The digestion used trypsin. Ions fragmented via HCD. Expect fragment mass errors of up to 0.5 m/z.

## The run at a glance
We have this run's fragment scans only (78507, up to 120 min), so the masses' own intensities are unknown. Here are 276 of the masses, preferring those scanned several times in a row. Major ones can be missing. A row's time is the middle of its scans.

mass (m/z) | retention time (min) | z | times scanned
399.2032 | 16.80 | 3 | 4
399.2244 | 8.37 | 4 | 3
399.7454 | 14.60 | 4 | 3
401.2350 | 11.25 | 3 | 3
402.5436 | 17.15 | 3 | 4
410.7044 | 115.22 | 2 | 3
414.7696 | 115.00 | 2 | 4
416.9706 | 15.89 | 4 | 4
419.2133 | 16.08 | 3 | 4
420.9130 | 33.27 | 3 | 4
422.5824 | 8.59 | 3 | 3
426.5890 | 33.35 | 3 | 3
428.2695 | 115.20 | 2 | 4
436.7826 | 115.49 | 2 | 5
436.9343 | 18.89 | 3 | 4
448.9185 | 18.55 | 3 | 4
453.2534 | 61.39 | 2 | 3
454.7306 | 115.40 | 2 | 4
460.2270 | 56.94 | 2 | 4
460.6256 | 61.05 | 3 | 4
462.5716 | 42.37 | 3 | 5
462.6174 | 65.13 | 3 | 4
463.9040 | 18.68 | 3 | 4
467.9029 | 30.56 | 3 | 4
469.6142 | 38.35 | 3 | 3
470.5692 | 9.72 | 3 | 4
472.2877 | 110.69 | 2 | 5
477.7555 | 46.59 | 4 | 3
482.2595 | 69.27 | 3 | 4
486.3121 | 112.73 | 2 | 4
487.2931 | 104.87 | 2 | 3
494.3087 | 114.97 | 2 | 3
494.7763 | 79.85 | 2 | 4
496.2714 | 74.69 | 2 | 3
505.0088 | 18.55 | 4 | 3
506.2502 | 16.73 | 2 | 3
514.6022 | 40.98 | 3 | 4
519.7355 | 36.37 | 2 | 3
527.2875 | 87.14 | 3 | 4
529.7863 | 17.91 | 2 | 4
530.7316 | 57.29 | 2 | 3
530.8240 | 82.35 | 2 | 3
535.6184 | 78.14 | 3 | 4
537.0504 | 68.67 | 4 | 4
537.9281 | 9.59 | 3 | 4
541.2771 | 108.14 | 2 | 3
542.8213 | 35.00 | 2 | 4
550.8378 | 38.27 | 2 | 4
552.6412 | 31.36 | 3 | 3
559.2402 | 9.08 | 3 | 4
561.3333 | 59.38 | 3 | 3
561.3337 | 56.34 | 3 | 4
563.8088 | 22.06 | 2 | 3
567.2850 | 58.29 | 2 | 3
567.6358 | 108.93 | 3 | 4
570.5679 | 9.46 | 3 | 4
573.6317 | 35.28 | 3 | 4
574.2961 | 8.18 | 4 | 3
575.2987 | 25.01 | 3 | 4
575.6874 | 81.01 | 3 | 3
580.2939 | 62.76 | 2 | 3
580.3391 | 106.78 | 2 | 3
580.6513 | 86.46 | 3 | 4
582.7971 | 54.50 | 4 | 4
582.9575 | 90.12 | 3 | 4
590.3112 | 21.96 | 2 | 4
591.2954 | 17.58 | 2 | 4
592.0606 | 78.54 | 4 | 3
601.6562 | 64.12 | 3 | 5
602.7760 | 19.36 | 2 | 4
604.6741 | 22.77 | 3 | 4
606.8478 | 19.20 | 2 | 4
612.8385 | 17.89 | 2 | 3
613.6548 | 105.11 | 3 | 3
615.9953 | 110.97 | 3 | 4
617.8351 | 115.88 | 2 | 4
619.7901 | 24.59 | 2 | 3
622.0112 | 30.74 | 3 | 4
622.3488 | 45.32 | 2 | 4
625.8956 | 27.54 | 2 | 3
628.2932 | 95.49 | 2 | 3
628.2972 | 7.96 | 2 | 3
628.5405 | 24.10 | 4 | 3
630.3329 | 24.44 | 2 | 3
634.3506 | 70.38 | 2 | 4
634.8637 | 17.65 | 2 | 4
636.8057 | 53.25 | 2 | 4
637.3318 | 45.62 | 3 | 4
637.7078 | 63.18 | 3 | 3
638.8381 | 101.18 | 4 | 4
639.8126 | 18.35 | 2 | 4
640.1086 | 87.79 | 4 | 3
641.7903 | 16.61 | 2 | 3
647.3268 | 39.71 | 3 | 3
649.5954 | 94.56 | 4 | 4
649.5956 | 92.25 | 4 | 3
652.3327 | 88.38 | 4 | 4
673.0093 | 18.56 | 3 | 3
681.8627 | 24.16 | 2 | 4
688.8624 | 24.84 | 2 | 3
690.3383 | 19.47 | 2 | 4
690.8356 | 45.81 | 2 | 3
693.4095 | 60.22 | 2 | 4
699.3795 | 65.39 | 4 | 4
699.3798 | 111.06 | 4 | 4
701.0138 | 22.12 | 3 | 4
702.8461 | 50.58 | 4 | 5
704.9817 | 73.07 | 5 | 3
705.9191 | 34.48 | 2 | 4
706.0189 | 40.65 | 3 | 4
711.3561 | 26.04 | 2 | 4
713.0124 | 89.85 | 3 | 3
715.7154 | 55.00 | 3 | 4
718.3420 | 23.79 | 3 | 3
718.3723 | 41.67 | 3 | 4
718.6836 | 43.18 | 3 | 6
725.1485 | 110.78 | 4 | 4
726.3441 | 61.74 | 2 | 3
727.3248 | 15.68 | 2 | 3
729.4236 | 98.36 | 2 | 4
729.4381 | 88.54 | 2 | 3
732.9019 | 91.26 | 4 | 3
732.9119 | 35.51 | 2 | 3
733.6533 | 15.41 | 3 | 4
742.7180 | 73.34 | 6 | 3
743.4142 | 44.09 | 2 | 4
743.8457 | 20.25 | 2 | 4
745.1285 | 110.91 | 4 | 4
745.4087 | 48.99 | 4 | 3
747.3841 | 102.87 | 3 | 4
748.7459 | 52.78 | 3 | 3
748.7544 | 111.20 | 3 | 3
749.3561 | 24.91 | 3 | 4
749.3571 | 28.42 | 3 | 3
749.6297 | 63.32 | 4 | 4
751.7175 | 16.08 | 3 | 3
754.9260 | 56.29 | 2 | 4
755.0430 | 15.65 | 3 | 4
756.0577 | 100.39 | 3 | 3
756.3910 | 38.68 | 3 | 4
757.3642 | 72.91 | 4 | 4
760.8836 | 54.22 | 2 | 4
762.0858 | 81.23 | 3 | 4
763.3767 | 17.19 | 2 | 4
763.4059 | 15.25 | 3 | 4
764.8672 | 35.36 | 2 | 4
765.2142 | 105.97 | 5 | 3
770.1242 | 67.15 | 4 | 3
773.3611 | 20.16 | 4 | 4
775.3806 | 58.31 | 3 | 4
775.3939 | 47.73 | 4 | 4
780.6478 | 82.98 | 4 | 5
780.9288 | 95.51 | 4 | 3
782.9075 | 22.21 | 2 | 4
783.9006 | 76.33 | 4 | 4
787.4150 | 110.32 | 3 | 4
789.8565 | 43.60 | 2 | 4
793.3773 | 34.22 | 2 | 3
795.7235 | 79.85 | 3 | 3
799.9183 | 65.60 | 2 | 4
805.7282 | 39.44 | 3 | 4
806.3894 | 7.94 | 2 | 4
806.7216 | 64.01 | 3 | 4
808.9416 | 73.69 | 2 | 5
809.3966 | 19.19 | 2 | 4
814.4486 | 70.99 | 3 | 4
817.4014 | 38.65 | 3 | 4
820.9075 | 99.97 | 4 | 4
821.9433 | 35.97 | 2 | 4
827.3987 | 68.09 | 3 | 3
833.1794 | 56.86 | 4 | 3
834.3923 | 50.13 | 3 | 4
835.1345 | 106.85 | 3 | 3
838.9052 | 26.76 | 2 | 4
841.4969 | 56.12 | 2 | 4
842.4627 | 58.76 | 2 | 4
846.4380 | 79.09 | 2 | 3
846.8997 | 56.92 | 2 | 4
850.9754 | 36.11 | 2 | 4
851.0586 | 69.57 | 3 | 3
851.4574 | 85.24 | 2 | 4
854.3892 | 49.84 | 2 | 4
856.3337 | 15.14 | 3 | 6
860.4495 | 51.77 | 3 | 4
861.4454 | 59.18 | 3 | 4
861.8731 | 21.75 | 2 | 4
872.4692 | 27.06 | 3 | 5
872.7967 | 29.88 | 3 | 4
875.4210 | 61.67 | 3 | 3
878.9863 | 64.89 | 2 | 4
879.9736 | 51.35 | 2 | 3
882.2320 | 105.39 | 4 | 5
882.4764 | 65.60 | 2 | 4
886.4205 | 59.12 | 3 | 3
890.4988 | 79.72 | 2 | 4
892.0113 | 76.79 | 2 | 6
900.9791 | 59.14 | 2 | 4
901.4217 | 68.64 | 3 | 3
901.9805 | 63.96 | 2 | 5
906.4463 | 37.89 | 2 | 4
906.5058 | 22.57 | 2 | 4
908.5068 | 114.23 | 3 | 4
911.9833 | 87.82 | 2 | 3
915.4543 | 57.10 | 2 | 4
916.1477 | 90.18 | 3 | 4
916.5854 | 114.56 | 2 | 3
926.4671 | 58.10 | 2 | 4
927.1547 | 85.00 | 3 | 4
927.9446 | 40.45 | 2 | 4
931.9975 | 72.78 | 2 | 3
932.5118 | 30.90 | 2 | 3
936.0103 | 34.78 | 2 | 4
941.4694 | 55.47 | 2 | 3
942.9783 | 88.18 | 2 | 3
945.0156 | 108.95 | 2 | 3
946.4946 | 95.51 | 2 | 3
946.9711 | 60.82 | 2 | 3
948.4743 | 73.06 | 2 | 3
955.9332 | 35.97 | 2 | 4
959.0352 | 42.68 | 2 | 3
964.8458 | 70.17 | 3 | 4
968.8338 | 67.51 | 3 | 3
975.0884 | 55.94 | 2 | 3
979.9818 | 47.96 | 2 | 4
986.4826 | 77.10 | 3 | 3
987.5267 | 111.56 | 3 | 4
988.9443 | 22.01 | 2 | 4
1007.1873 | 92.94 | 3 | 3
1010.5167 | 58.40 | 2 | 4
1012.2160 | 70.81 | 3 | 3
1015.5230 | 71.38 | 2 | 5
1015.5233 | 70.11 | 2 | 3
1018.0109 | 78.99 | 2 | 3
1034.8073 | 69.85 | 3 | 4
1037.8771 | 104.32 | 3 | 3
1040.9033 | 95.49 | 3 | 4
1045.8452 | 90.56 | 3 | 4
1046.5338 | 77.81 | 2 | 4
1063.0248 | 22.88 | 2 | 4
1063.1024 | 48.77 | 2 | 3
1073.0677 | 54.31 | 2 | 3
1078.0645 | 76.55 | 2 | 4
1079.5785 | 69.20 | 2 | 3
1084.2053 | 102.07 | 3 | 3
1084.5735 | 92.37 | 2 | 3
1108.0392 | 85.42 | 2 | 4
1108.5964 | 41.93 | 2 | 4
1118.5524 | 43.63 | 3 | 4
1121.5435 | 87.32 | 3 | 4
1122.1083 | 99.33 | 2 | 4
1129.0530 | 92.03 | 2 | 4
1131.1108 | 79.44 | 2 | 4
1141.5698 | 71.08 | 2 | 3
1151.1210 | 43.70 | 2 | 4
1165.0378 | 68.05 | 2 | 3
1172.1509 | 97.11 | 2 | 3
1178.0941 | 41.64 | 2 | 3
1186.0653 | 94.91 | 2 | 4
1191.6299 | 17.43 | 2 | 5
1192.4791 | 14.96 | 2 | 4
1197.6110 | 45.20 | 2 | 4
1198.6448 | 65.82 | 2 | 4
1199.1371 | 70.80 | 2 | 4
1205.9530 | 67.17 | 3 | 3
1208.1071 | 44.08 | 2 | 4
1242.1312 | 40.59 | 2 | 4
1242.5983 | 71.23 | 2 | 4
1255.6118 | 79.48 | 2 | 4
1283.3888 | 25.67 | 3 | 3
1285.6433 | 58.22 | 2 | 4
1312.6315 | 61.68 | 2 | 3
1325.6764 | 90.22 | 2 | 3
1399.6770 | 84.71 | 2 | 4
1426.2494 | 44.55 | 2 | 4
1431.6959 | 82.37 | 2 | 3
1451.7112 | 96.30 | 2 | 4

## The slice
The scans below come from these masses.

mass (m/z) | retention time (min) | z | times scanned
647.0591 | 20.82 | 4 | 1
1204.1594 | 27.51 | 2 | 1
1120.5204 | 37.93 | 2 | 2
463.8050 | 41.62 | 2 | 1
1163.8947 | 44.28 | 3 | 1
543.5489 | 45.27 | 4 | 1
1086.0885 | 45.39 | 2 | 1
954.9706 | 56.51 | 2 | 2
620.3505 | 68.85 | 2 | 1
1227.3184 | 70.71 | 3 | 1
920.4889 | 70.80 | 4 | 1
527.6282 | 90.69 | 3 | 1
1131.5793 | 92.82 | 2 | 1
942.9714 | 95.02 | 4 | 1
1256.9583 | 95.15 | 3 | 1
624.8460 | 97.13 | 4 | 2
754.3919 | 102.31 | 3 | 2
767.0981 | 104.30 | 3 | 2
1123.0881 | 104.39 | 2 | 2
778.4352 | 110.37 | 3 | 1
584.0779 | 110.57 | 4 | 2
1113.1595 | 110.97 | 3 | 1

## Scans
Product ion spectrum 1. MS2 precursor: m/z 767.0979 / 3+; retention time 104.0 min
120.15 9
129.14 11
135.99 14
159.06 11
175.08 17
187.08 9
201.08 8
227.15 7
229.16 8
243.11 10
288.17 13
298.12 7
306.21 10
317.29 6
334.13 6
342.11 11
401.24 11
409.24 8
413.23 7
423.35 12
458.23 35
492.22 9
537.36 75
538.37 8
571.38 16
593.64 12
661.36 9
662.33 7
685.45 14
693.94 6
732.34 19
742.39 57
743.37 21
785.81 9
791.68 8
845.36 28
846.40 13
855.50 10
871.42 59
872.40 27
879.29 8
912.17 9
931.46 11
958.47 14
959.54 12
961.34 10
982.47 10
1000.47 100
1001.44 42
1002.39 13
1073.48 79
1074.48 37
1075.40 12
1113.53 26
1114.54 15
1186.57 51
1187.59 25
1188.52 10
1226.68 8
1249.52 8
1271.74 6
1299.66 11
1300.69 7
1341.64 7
Peak assignments:
mz,ion
135.99,imm(Y)
175.08,y1+
201.08,y3++
288.17,y2+
401.24,y3+
423.35,b8++
458.23,y4+
537.36,b10++
571.38,y5+
593.64,b11++
661.36,b6+
685.45,y6+
693.94,y19+++
732.34,b7+
742.39,y7+
743.37,y7+ M+1
845.36,b8+
846.40,b8+ M+1
871.42,y8+
872.40,y8+ M+1
958.47,b9+
982.47,y9-H2O+
1000.47,y9+
1001.44,y9+ M+1
1073.48,b10+
1074.48,b10+ M+1
1113.53,y10+
1114.54,y10+ M+1
1186.57,b11+
1187.59,b11+ M+1
1226.68,y11+
1299.66,b12+
1300.69,b12+ M+1
1341.64,y12+
Plausible peptides:
#1 YGNRGLALLDLIEEGNLGLIR | very strong

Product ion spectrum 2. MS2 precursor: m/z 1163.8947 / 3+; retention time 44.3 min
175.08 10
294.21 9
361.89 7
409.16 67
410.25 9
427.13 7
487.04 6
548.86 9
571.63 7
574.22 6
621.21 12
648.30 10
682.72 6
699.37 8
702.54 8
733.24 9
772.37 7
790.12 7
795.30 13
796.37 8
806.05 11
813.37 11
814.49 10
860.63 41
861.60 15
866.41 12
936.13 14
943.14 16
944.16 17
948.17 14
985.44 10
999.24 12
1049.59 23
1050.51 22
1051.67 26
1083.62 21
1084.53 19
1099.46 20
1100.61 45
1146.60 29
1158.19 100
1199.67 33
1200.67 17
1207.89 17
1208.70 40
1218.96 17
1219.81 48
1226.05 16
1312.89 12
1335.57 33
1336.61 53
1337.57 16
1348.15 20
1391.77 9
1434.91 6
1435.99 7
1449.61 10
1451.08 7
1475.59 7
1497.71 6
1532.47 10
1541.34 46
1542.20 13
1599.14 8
Peak assignments:
mz,ion
294.21,b2+
409.16,b3+
410.25,b3+ M+1
574.22,y5-NH3+
621.21,b5+
648.30,y6+
733.24,b6-NH3+
795.30,y7+
796.37,y7+ M+1
866.41,y8+
936.13,b8+
948.17,b25+++
985.44,y9-H2O+
1100.61,b20++
1146.60,b10-NH3+
1158.19,p-H2O+++
1199.67,y22++
1312.89,b23++
1335.57,y24++
1348.15,b24++
1532.47,y28-H2O++
1541.34,y28++
1599.14,y29++
Plausible peptides:
#1 RHDPDEADRALQSHLNSVSATWHAFGQTTNK | strong

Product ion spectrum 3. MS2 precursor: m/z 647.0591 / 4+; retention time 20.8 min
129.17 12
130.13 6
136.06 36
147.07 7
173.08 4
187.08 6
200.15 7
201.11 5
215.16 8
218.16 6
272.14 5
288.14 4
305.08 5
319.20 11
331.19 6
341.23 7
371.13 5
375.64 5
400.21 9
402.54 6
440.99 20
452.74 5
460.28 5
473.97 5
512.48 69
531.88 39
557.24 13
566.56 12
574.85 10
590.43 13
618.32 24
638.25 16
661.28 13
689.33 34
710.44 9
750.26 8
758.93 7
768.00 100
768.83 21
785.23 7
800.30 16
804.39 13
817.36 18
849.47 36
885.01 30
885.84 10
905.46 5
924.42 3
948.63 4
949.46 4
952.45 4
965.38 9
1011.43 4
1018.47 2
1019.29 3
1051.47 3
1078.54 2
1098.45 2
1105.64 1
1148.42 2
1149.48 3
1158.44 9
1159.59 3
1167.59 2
Peak assignments:
mz,ion
129.17,y1-H2O+
136.06,imm(Y)
147.07,y1+
200.15,y2-H2O+
218.16,y2+
319.20,b5++
331.19,y3+
371.13,b3+
375.64,b6++
440.99,b12+++
460.28,y4+
512.48,b14+++
566.56,b15+++
574.85,b10++
590.43,b16+++
618.32,y6+
661.28,b12++
689.33,y7+
710.44,b13++ or y14-H2O++
750.26,b6+
768.00,b14++
817.36,y8+
849.47,b15++
885.01,b16++
924.42,b8+
1011.43,b9+
1051.47,y10+
1148.42,b10+
1149.48,y11-NH3+
Plausible peptides:
#1 K(+42.01)AEEHISSSHGDVDYAQASAELAK | strong

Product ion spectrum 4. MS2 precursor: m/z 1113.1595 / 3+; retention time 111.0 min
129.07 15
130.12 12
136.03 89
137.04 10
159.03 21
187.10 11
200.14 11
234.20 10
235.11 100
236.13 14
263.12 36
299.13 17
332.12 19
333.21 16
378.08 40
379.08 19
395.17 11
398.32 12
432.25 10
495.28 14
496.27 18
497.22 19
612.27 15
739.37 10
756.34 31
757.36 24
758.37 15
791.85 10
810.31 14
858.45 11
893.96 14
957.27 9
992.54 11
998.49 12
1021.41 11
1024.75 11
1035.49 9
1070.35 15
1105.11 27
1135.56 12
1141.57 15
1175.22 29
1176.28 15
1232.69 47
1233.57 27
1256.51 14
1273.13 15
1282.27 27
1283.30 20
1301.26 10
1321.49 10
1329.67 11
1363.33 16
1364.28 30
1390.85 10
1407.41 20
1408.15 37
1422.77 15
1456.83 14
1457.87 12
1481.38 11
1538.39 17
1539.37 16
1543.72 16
Peak assignments: -
Plausible peptides: no peptide assigned

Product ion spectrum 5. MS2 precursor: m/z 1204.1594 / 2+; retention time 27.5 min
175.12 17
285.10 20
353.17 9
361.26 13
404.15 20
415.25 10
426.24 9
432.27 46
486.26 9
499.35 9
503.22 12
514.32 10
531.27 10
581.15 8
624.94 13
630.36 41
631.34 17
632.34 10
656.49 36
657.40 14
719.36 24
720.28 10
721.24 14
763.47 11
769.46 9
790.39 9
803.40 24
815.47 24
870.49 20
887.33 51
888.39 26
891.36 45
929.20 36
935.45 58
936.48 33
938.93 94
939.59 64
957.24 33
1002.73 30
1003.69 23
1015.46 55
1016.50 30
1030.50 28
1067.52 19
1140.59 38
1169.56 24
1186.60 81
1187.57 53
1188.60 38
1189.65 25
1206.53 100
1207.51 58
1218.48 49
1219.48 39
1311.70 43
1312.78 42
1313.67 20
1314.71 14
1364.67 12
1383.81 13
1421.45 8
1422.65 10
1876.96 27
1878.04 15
Peak assignments:
mz,ion
285.10,b3+
404.15,a4+
415.25,b4-NH3+
432.27,b4+
503.22,a5+
514.32,b5-NH3+
531.27,b5+
763.47,y6+
891.36,y7+
938.93,y17++
1876.96,y17+ or b18-H2O+
Plausible peptides:
#1 AVNFVPPGANVQHQGQHLRPLK | strong

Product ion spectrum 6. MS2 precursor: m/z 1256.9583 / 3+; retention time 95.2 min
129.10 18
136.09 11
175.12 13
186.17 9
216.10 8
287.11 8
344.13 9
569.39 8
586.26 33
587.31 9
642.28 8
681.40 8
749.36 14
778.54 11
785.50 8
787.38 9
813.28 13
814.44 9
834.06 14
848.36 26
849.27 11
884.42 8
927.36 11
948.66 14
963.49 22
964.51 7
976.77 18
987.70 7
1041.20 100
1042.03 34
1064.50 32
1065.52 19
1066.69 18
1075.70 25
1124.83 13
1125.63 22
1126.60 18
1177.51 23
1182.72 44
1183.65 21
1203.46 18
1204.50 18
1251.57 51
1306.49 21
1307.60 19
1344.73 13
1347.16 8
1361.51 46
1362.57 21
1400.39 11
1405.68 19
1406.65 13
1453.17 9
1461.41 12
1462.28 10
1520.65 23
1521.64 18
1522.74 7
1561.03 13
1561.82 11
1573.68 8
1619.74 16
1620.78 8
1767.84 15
Peak assignments:
mz,ion
136.09,imm(Y)
175.12,y1+
569.39,y5-NH3+
586.26,y5+
587.31,y5+ M+1
681.40,b12++
749.36,y6+
787.38,b14++
813.28,b7+
848.36,y7+
849.27,y7+ M+1
884.42,y15++
927.36,b8+
963.49,y8+
964.51,y8+ M+1
976.77,y17++
1064.50,y9+
1065.52,y9+ M+1
1075.70,b19++
1124.83,b20++
1177.51,y10+
1182.72,b21++
1203.46,b10+
1204.50,y21++
1306.49,y11+
1307.60,y11+ M+1
1361.51,b12+
1362.57,b12+ M+1
1405.68,y12+
1406.65,y12+ M+1
1461.41,b26++
1520.65,y13+
1521.64,y13+ M+1
1573.68,b14+
1619.74,y14+
1620.78,y14+ M+1
Plausible peptides:
#1 TENNRVVNFEGTPDMIGKFVDVEITDVYPNSLR | very strong

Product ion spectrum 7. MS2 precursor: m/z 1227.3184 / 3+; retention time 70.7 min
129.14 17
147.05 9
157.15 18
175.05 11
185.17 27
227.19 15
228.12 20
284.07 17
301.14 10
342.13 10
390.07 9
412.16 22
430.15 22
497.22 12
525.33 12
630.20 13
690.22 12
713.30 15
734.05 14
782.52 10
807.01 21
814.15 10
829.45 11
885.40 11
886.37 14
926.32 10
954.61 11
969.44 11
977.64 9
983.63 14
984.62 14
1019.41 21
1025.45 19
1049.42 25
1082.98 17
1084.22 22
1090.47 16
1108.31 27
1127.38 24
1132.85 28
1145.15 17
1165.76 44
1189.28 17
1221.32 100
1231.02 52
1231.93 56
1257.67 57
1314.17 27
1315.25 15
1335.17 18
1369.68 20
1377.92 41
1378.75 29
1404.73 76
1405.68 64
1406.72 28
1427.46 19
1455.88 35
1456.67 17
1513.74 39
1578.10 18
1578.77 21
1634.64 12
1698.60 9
Peak assignments:
mz,ion
157.15,a2+ or y1-H2O+
175.05,y1+
185.17,b2+
284.07,b3+
412.16,b4+
525.33,b5+
713.30,y7+
807.01,y16++
1082.98,b21++
1084.22,y21++
1132.85,y33+++ or y22-H2O++
1165.76,y34+++
1221.32,p-H2O+++
1314.17,y26++
1369.68,y14-H2O+ or a14+
1377.92,y27++
1427.46,y28++
1455.88,y29++
1513.74,y30++
1578.10,y31++
1634.64,y32++
1698.60,y33++
Plausible peptides:
#1 AIVQLEDGVQISSGDTLARIPQESGGTKDITGGLPR with an M+1 precursor | moderate
#2 AIVQLEDGVQISSGDTLARIPQ(+0.98)ESGGTKDITGGLPR | very weak
Deamidation and a 13C precursor both add about 1 Da.

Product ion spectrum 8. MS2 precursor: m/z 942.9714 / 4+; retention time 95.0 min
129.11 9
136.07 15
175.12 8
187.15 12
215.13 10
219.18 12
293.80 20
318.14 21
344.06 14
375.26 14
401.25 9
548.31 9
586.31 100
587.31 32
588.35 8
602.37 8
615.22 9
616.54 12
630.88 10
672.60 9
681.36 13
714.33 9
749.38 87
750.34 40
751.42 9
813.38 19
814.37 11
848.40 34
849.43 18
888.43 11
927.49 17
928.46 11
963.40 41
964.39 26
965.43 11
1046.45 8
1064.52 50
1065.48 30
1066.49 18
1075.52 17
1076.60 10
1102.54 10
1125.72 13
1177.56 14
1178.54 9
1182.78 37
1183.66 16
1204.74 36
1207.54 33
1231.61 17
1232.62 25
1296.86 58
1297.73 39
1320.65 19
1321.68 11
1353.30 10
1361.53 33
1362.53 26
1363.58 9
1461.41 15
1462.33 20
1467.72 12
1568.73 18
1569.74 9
Same neutral mass as scan 6, in a different charge state and at about the same time. Shared peaks include scan 6's y1+, y5+, y6+, y7+, y8+, y9+, y10+ and y21++.
Peak assignments:
mz,ion
136.07,imm(Y)
175.12,y1+
293.80,y5++
375.26,y3+
586.31,y5+
587.31,y5+ M+1
602.37,b10++
615.22,b5+
630.88,b11++
681.36,b12++
714.33,b6+
749.38,y6+
750.34,y6+ M+1
813.38,b7+
814.37,b7+ M+1
848.40,y7+
849.43,y7+ M+1
927.49,b8+
928.46,b8+ M+1
963.40,y8+
964.39,y8+ M+1
1046.45,y9-H2O+ or a9+
1064.52,y9+
1065.48,y9+ M+1
1075.52,b19++
1177.56,y10+
1178.54,y10+ M+1
1182.78,b21++
1204.74,y21++
1296.86,b23++
1353.30,b24++
1361.53,b12+
1362.53,b12+ M+1
1461.41,b26++
1568.73,y28-H2O++
Plausible peptides:
#1 TENNRVVNFEGTPDMIGKFVDVEITDVYPNSLR | very strong

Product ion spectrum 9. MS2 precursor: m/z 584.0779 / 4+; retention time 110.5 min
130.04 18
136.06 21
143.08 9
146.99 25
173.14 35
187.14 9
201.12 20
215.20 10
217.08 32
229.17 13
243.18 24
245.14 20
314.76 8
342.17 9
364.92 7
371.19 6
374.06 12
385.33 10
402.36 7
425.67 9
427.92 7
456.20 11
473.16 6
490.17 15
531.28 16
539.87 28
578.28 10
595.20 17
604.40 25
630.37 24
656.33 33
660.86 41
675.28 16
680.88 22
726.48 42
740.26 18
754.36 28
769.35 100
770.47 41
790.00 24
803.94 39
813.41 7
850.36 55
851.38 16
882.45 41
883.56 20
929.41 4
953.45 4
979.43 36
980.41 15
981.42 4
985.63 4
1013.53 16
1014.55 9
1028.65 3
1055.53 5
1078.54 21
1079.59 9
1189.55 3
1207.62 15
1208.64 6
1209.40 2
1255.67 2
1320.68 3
Peak assignments:
mz,ion
130.04,y1-NH3+
136.06,imm(Y)
146.99,y1+
173.14,a2+
201.12,b2+
385.33,b7++
402.36,y3+
425.67,y7++
456.20,b4+
490.17,y8++
531.28,y4+
539.87,y9++
595.20,y10-H2O++
604.40,y10++
630.37,y5+
656.33,b6+
660.86,y11++
726.48,y12++
769.35,b7+
770.47,b7+ M+1
850.36,y7+
851.38,y7+ M+1
882.45,b8+
883.56,b8+ M+1
979.43,y8+
980.41,y8+ M+1
1013.53,b9+
1014.55,b9+ M+1
1078.54,y9+
1079.59,y9+ M+1
1189.55,y10-H2O+
1207.62,y10+
1208.64,y10+ M+1
1255.67,b11+
1320.68,y11+
Plausible peptides:
#1 TVVREAIIMLEVEGYVEVRK | very strong

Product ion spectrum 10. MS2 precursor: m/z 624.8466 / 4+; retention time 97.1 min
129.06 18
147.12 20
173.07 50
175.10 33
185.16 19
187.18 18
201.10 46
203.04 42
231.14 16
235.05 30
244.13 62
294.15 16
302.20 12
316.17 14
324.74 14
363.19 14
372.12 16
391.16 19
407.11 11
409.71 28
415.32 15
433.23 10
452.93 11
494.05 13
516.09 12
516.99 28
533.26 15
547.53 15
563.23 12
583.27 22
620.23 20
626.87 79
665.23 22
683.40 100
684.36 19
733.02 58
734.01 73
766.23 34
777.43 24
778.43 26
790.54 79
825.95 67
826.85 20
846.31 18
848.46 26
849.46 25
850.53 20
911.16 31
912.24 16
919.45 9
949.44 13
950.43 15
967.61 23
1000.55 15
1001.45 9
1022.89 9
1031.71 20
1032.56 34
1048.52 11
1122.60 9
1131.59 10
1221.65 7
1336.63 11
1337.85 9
Peak assignments:
mz,ion
129.06,y1-H2O+
147.12,y1+
173.07,a2+
201.10,b2+
244.13,y2+
391.16,y3+
516.99,b10++
563.23,b5+
626.87,y11++
683.40,y12++
733.02,y13++
734.01,y20+++
766.23,y21+++
790.54,y14++
825.95,y15++
846.31,b8+
911.16,y17++
967.61,y18++
1031.71,y19++
1032.56,b10+
1131.59,b11+
Plausible peptides:
#1 ISPHQLGLADVLSALRFTGEFPK | very strong

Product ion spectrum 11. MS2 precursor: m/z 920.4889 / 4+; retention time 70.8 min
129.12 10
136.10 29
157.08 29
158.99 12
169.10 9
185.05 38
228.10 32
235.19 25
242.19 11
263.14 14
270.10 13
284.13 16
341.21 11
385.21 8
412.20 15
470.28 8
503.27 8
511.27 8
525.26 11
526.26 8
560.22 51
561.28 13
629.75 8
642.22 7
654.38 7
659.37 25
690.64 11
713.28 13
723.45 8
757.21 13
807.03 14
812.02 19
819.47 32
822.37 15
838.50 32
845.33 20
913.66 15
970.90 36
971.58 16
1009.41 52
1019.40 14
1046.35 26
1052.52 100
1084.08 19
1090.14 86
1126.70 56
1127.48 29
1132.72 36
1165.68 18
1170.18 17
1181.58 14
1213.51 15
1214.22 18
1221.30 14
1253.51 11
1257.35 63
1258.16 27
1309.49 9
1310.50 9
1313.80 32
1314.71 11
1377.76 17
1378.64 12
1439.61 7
Peak assignments:
mz,ion
157.08,a2+ or y1-H2O+
185.05,b2+
284.13,b3+
385.21,y3+
412.20,b4+
525.26,b5+
629.75,y13++
654.38,b6+
713.28,y7+
723.45,y21+++
807.03,y16++
838.50,y25+++
970.90,y29+++
1009.41,y30+++
1052.52,y31+++
1084.08,y21++
1090.14,y32+++
1132.72,y33+++ or y22-H2O++
1165.68,y34+++
1170.18,y23++
1213.51,y24++
1253.51,b12+
1257.35,y25++
1313.80,y26++
1377.76,y27++
Plausible peptides:
#1 AIVQLEDGVQISSGDTLARIPQESGGTKDITGGLPR | strong

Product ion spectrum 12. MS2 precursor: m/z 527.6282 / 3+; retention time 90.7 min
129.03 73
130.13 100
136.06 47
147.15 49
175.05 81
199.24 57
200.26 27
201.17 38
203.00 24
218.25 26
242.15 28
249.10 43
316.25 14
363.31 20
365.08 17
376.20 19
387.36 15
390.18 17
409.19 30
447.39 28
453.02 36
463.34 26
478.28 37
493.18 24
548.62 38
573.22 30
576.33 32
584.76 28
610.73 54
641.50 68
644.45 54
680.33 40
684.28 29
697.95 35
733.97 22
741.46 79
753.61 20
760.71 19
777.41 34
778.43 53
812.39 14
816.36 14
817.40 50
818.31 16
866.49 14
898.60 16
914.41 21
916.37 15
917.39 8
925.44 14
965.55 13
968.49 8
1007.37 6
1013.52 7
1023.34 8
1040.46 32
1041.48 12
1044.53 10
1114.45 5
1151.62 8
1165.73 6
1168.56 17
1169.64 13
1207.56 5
Peak assignments:
mz,ion
129.03,y1-H2O+
147.15,y1+
376.20,b7-H2O++
390.18,y9+++
463.34,y7++
584.76,y9++
641.50,y10++
684.28,y5+
697.95,y11++
741.46,y12++
812.39,y6+
925.44,y7+
1040.46,y8+
1041.48,y8+ M+1
1168.56,y9+
1169.64,y9+ M+1
Plausible peptides:
#1 VSLLQDLKDFFQK | very strong

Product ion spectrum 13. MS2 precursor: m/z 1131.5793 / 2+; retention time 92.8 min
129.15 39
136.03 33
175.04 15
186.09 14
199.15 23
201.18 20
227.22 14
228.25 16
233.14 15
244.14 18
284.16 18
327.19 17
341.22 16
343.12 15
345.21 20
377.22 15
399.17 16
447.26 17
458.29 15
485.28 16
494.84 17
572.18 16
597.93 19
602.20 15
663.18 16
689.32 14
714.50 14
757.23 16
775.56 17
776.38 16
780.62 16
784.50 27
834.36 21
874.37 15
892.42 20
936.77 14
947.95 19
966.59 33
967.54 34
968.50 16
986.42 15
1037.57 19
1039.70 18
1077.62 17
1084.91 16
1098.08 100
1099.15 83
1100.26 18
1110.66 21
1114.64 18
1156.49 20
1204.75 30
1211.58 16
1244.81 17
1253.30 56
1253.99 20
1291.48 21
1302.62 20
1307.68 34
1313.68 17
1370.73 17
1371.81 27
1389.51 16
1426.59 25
Peak assignments:
mz,ion
175.04,y1+
233.14,b2+
327.19,y3-H2O+
345.21,y3+
458.29,y4+
874.37,b8-H2O+
892.42,b8+
966.59,y10+
1037.57,y11+
1370.73,y14+
Plausible peptides:
#1 MTDSN(+0.98)TQLSVM(+15.99)APVGAALLGLR | weak
#2 MTDSNTQ(+0.98)LSVM(+15.99)APVGAALLGLR | very weak
Positional isomers that this scan does not fully resolve.

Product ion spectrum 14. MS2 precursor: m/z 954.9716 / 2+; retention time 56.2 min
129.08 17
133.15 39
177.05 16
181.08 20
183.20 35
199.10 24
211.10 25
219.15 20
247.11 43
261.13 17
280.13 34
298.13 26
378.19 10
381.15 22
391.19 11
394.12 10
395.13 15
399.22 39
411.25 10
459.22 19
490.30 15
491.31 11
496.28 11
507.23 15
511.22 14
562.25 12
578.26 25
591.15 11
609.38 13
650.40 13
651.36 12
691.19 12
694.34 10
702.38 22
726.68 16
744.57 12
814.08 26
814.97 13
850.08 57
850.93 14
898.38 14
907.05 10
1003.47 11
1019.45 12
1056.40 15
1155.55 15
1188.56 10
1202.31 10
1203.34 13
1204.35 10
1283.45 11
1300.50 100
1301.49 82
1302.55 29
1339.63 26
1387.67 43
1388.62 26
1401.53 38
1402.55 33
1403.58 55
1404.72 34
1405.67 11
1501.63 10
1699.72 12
Peak assignments:
mz,ion
129.08,y1-H2O+
183.20,a2+
211.10,b2+
261.13,y2+
280.13,a3+
381.15,a4+
391.19,b4-H2O+
490.30,b5-H2O+
511.22,y4+
591.15,b6-H2O+
609.38,b6+
850.08,y16++
898.38,y8+
1056.40,y10+
1203.34,y11+
1204.35,y11+ M+1
1283.45,b13+ or y12-NH3+
1300.50,y12+
1301.49,y12+ M+1
1401.53,y13+
1402.55,y13+ M+1
Plausible peptides:
#1 PLPTVTPFSASNADSYNK | very strong

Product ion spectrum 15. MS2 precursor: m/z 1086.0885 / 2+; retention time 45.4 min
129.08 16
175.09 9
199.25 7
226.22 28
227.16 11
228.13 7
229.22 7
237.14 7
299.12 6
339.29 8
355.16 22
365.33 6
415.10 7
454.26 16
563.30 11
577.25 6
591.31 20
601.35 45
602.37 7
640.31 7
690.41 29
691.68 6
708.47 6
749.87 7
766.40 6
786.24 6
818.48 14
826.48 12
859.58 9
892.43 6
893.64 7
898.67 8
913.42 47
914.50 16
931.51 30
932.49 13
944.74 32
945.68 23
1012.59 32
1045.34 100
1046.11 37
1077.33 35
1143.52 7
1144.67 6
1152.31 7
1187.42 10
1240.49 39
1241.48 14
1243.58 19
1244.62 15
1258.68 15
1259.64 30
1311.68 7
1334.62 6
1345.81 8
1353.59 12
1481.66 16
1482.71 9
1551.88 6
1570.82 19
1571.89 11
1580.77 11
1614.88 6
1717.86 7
Peak assignments:
mz,ion
199.25,a2+
227.16,b2+
355.16,b3+
454.26,b4+
563.30,a5+
591.31,b5+
601.35,y5+
602.37,y5+ M+1
690.41,b6+
818.48,b7+
826.48,y7+
859.58,y15++
898.67,b16++
913.42,y8+
931.51,b8+
932.49,b8+ M+1
1012.59,b18++
1077.33,p-H2O++
1143.52,y10+
1144.67,y10+ M+1
1240.49,y11+
1241.48,y11+ M+1
1258.68,b11+
1345.81,b12+
1353.59,y12+
1481.66,y13+
1482.71,y13+ M+1
1570.82,b14+
1571.89,b14+ M+1
1580.77,y14+
1717.86,y15+
Plausible peptides:
#1 IIQVHVKIPDDSPQPKLDE | very strong

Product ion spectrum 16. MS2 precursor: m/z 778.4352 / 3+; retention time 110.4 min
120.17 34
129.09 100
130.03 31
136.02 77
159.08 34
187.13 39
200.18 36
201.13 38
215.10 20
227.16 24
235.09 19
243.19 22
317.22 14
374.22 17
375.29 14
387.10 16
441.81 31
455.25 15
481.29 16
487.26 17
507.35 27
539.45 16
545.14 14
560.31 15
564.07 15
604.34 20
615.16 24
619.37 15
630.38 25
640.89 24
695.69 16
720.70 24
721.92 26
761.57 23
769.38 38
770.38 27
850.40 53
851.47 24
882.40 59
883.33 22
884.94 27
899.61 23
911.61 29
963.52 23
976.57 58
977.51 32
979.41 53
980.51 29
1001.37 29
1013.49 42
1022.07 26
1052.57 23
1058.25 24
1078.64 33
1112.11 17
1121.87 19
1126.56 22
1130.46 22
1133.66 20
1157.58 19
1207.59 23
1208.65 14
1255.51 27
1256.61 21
Same neutral mass as scan 9, at another charge and at about the same time. The peaks in common include that scan's b9+, b11+, y5+, y7+, y8+, y9+, y10+ and y10++.
Peak assignments:
mz,ion
129.09,y1-H2O+
136.02,imm(Y)
201.13,b2+
441.81,b8++
507.35,b9++
564.07,b10++
604.34,y10++
619.37,b11-H2O++
630.38,y5+
769.38,b7+
850.40,y7+
851.47,y7+ M+1
882.40,b8+
883.33,b8+ M+1
979.41,y8+
980.51,y8+ M+1
1013.49,b9+
1078.64,y9+
1126.56,b10+
1207.59,y10+
1208.65,y10+ M+1
1255.51,b11+
1256.61,b11+ M+1
Plausible peptides:
#1 TVVREAIIMLEVEGYVEVRK | strong

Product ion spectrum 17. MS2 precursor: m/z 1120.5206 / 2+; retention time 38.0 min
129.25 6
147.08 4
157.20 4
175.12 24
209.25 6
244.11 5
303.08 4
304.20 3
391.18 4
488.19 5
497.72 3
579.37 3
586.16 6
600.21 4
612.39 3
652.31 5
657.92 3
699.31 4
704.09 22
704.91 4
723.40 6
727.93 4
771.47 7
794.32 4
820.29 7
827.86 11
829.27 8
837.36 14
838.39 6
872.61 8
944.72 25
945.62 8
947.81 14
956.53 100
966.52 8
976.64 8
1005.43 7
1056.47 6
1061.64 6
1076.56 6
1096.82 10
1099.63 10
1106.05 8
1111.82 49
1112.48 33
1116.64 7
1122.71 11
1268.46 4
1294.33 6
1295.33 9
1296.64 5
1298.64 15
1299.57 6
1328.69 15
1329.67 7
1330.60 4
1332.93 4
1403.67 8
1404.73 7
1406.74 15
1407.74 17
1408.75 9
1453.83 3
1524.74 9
Peak assignments:
mz,ion
157.20,y1-H2O+
175.12,y1+
304.20,y2+
391.18,y3+
488.19,y4-NH3+
586.16,b5+
652.31,y5+
699.31,b6+
723.40,y6+
727.93,y12++
771.47,y13++
820.29,y7-NH3+
827.86,y14++
837.36,y7+
838.39,y7+ M+1
956.53,y16++
966.52,y8+
1099.63,a10+
1111.82,p-H2O++
1112.48,p-NH3++
1298.64,y11+
1299.57,y11+ M+1
1403.67,b12+
1404.73,b12+ M+1
1524.74,y13-NH3+
Plausible peptides:
#1 VNDQEISRGQFENAFNSER | very strong

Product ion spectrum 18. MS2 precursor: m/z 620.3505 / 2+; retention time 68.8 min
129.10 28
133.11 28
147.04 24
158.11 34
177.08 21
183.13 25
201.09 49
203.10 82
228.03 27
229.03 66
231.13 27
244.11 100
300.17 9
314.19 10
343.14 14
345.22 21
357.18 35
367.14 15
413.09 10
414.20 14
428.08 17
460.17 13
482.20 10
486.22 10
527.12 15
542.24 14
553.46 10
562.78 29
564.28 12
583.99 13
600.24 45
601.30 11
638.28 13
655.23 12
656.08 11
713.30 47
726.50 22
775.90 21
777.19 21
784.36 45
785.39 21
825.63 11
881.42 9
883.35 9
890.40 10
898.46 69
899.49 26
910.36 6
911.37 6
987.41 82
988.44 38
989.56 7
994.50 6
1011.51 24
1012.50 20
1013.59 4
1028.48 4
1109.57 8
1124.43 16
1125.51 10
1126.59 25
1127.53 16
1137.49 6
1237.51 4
Peak assignments:
mz,ion
129.10,y1-H2O+
147.04,y1+
201.09,a2+
229.03,b2+
244.11,y2+
314.19,a3+
357.18,y3+
486.22,y4+
527.12,b5+
600.24,y5+
601.30,y5+ M+1
713.30,y6+
784.36,y7+
785.39,y7+ M+1
881.42,y8-NH3+
883.35,b8+
898.46,y8+
899.49,y8+ M+1
994.50,y9-NH3+
1011.51,y9+
1109.57,y10-NH3+
1126.59,y10+
1127.53,y10+ M+1
Plausible peptides:
#1 LDLNALNELPK | very strong

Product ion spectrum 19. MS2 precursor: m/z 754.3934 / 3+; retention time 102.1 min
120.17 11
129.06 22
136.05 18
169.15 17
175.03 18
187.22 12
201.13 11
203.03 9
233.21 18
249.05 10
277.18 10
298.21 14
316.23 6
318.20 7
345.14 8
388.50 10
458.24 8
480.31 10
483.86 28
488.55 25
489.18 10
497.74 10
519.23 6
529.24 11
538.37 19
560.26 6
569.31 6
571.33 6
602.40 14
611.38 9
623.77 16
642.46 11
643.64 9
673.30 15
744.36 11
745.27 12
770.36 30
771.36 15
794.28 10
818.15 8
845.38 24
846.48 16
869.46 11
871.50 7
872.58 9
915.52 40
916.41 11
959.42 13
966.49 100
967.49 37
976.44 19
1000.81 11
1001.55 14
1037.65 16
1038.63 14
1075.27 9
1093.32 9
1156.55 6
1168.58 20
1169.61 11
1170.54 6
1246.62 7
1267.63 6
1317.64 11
Peak assignments:
mz,ion
175.03,y1+
249.05,b2+
345.14,y3+
458.24,y4+
483.86,y10++
519.23,y11++
571.33,y5+
642.46,y6+
770.36,y8+
771.36,y8+ M+1
794.28,b7+
869.46,y9+
959.42,b19++
966.49,y10+
967.49,y10+ M+1
1037.65,y11+
1093.32,b10+
1168.58,y12+
1169.61,y12+ M+1
1267.63,y13+
Plausible peptides:
#1 M(+15.99)TDSNTQLSVMAPVGAALLGLR | very strong

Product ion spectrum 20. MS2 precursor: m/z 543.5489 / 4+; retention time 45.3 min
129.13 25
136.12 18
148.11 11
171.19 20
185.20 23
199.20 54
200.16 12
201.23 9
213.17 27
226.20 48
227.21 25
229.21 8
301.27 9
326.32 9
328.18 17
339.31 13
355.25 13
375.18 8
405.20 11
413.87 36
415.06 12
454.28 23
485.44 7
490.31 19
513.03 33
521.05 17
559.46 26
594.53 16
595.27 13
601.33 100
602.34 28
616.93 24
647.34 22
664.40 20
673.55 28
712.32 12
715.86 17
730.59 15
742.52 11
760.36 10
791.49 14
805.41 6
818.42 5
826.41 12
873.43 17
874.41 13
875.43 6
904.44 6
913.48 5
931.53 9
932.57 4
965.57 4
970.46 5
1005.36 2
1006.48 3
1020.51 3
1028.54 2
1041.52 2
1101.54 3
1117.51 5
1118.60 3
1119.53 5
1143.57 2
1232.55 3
Same neutral mass as scan 15, in a different charge state and at about the same time. Shared peaks include scan 15's b3+, b4+, b7+, b8+, y5+, y7+ and y8+.
Peak assignments:
mz,ion
148.11,y1+
199.20,a2+
301.27,y5++
355.25,b3+
413.87,y7++
454.28,b4+
601.33,y5+
602.34,y5+ M+1
664.40,b12-H2O++
673.55,b12++
712.32,y6-NH3+
818.42,b7+
826.41,y7+
913.48,y8+
931.53,b8+
932.57,b8+ M+1
1020.51,y18-H2O++
Plausible peptides:
#1 IIQVHVKIPDDSPQPKLDE | very strong

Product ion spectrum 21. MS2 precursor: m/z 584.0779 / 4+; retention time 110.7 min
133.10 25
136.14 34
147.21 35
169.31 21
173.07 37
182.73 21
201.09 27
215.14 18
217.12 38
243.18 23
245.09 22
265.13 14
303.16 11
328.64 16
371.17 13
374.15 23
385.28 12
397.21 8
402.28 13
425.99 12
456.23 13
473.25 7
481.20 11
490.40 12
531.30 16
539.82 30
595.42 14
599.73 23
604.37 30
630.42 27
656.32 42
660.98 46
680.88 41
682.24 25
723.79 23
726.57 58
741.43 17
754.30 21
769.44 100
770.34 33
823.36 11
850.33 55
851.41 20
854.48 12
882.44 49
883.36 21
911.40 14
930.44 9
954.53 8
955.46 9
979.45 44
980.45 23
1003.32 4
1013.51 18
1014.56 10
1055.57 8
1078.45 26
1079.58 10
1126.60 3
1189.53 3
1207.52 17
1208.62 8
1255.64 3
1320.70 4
Same precursor as scan 9 and at about the same time. Shared peaks include scan 9's y8++, y9+, y9++, y10+, y10++, y11+, y11++ and y12++.
Peak assignments:
mz,ion
136.14,imm(Y)
147.21,y1+
173.07,a2+
201.09,b2+
303.16,y2+
328.64,b6++
385.28,b7++ or y3-NH3+
402.28,y3+
425.99,y7++
456.23,b4+
490.40,y8++
531.30,y4+
539.82,y9++
595.42,y10-H2O++
604.37,y10++
630.42,y5+
656.32,b6+
660.98,y11++
726.57,y12++
741.43,a7+
769.44,b7+
770.34,b7+ M+1
850.33,y7+
851.41,y7+ M+1
854.48,a8+
882.44,b8+
883.36,b8+ M+1
930.44,y16-H2O++
979.45,y8+
980.45,y8+ M+1
1013.51,b9+
1014.56,b9+ M+1
1078.45,y9+
1079.58,y9+ M+1
1126.60,b10+
1189.53,y10-H2O+
1207.52,y10+
1208.62,y10+ M+1
1255.64,b11+
1320.70,y11+
Plausible peptides:
#1 TVVREAIIMLEVEGYVEVRK | very strong

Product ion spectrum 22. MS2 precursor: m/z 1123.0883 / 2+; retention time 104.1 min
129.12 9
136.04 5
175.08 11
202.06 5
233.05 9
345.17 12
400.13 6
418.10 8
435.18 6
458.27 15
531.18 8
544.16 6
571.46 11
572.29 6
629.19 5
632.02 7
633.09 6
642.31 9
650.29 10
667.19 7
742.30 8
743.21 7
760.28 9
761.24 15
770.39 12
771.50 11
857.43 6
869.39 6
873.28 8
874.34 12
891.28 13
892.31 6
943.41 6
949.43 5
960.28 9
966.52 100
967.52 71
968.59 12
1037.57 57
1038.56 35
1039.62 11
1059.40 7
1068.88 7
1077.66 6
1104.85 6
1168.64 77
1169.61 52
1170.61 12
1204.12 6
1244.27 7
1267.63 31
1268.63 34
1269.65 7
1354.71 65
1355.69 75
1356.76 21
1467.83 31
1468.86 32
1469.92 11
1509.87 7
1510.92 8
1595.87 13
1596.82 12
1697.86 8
Against scan 19, this peptide measures about 16.00 Da lighter. Shared peaks include scan 19's y5+, y6+, y8+, y9+, y10+, y11+, y12+ and y13+. Moved by the same mass: that scan's b2+ to 233.05.
Peak assignments:
mz,ion
175.08,y1+
233.05,b2+
345.17,y3+
418.10,b4-NH3+
435.18,b4+
458.27,y4+
531.18,b5-H2O+
571.46,y5+
632.02,b6-H2O+
642.31,y6+
650.29,b6+
760.28,b7-H2O+
761.24,b7-NH3+
770.39,y8+
869.39,y9+
873.28,b8-H2O+
874.34,b8-NH3+
891.28,b8+
892.31,b8+ M+1
960.28,b9-H2O+
966.52,y10+
967.52,y10+ M+1
1037.57,y11+
1038.56,y11+ M+1
1059.40,b10-H2O+
1168.64,y12+
1169.61,y12+ M+1
1267.63,y13+
1354.71,y14+
1467.83,y15+
1468.86,y15+ M+1
1595.87,y16+
1596.82,y16+ M+1
Plausible peptides:
#1 MTDSNTQLSVMAPVGAALLGLR | very strong

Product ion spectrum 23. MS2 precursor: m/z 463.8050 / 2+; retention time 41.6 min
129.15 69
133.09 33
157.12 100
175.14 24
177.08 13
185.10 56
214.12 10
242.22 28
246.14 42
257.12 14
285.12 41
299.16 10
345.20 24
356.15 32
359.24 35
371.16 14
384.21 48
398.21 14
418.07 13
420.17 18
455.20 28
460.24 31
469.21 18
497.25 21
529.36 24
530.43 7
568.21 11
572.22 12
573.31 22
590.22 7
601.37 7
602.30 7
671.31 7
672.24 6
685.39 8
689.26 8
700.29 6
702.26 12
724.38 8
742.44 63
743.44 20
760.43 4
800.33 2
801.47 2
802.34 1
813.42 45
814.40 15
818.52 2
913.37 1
Peak assignments:
mz,ion
157.12,a2+
185.10,b2+
214.12,a3+
242.22,b3+
246.14,y2+
299.16,b4+
359.24,y3+
398.21,b5+
469.21,b6+
529.36,y5+
530.43,y5+ M+1
568.21,b7+
685.39,y7+
742.44,y8+
743.44,y8+ M+1
813.42,y9+
814.40,y9+ M+1
Plausible peptides:
#1 LAGGVAVIKV | very strong

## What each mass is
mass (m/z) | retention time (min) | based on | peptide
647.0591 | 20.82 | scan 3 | K(+42.01)AEEHISSSHGDVDYAQASAELAK
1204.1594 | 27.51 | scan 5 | AVNFVPPGANVQHQGQHLRPLK
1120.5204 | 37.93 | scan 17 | VNDQEISRGQFENAFNSER
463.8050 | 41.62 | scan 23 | LAGGVAVIKV
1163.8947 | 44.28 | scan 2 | RHDPDEADRALQSHLNSVSATWHAFGQTTNK
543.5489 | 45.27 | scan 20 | IIQVHVKIPDDSPQPKLDE
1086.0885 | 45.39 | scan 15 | IIQVHVKIPDDSPQPKLDE
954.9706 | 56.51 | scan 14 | PLPTVTPFSASNADSYNK
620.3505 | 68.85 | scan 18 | LDLNALNELPK
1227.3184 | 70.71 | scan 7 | AIVQLEDGVQISSGDTLARIPQESGGTKDITGGLPR with an M+1 precursor (uncertain)
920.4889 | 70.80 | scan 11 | AIVQLEDGVQISSGDTLARIPQESGGTKDITGGLPR
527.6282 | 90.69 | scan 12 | VSLLQDLKDFFQK
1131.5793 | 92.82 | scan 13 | MTDSN(+0.98)TQLSVM(+15.99)APVGAALLGLR (uncertain)
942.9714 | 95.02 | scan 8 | TENNRVVNFEGTPDMIGKFVDVEITDVYPNSLR
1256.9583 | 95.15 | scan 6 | TENNRVVNFEGTPDMIGKFVDVEITDVYPNSLR
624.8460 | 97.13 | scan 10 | ISPHQLGLADVLSALRFTGEFPK
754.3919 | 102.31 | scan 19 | M(+15.99)TDSNTQLSVMAPVGAALLGLR
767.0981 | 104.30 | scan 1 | YGNRGLALLDLIEEGNLGLIR
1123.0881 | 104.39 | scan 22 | MTDSNTQLSVMAPVGAALLGLR
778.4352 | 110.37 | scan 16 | TVVREAIIMLEVEGYVEVRK
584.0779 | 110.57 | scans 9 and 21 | TVVREAIIMLEVEGYVEVRK
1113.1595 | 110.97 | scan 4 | not assigned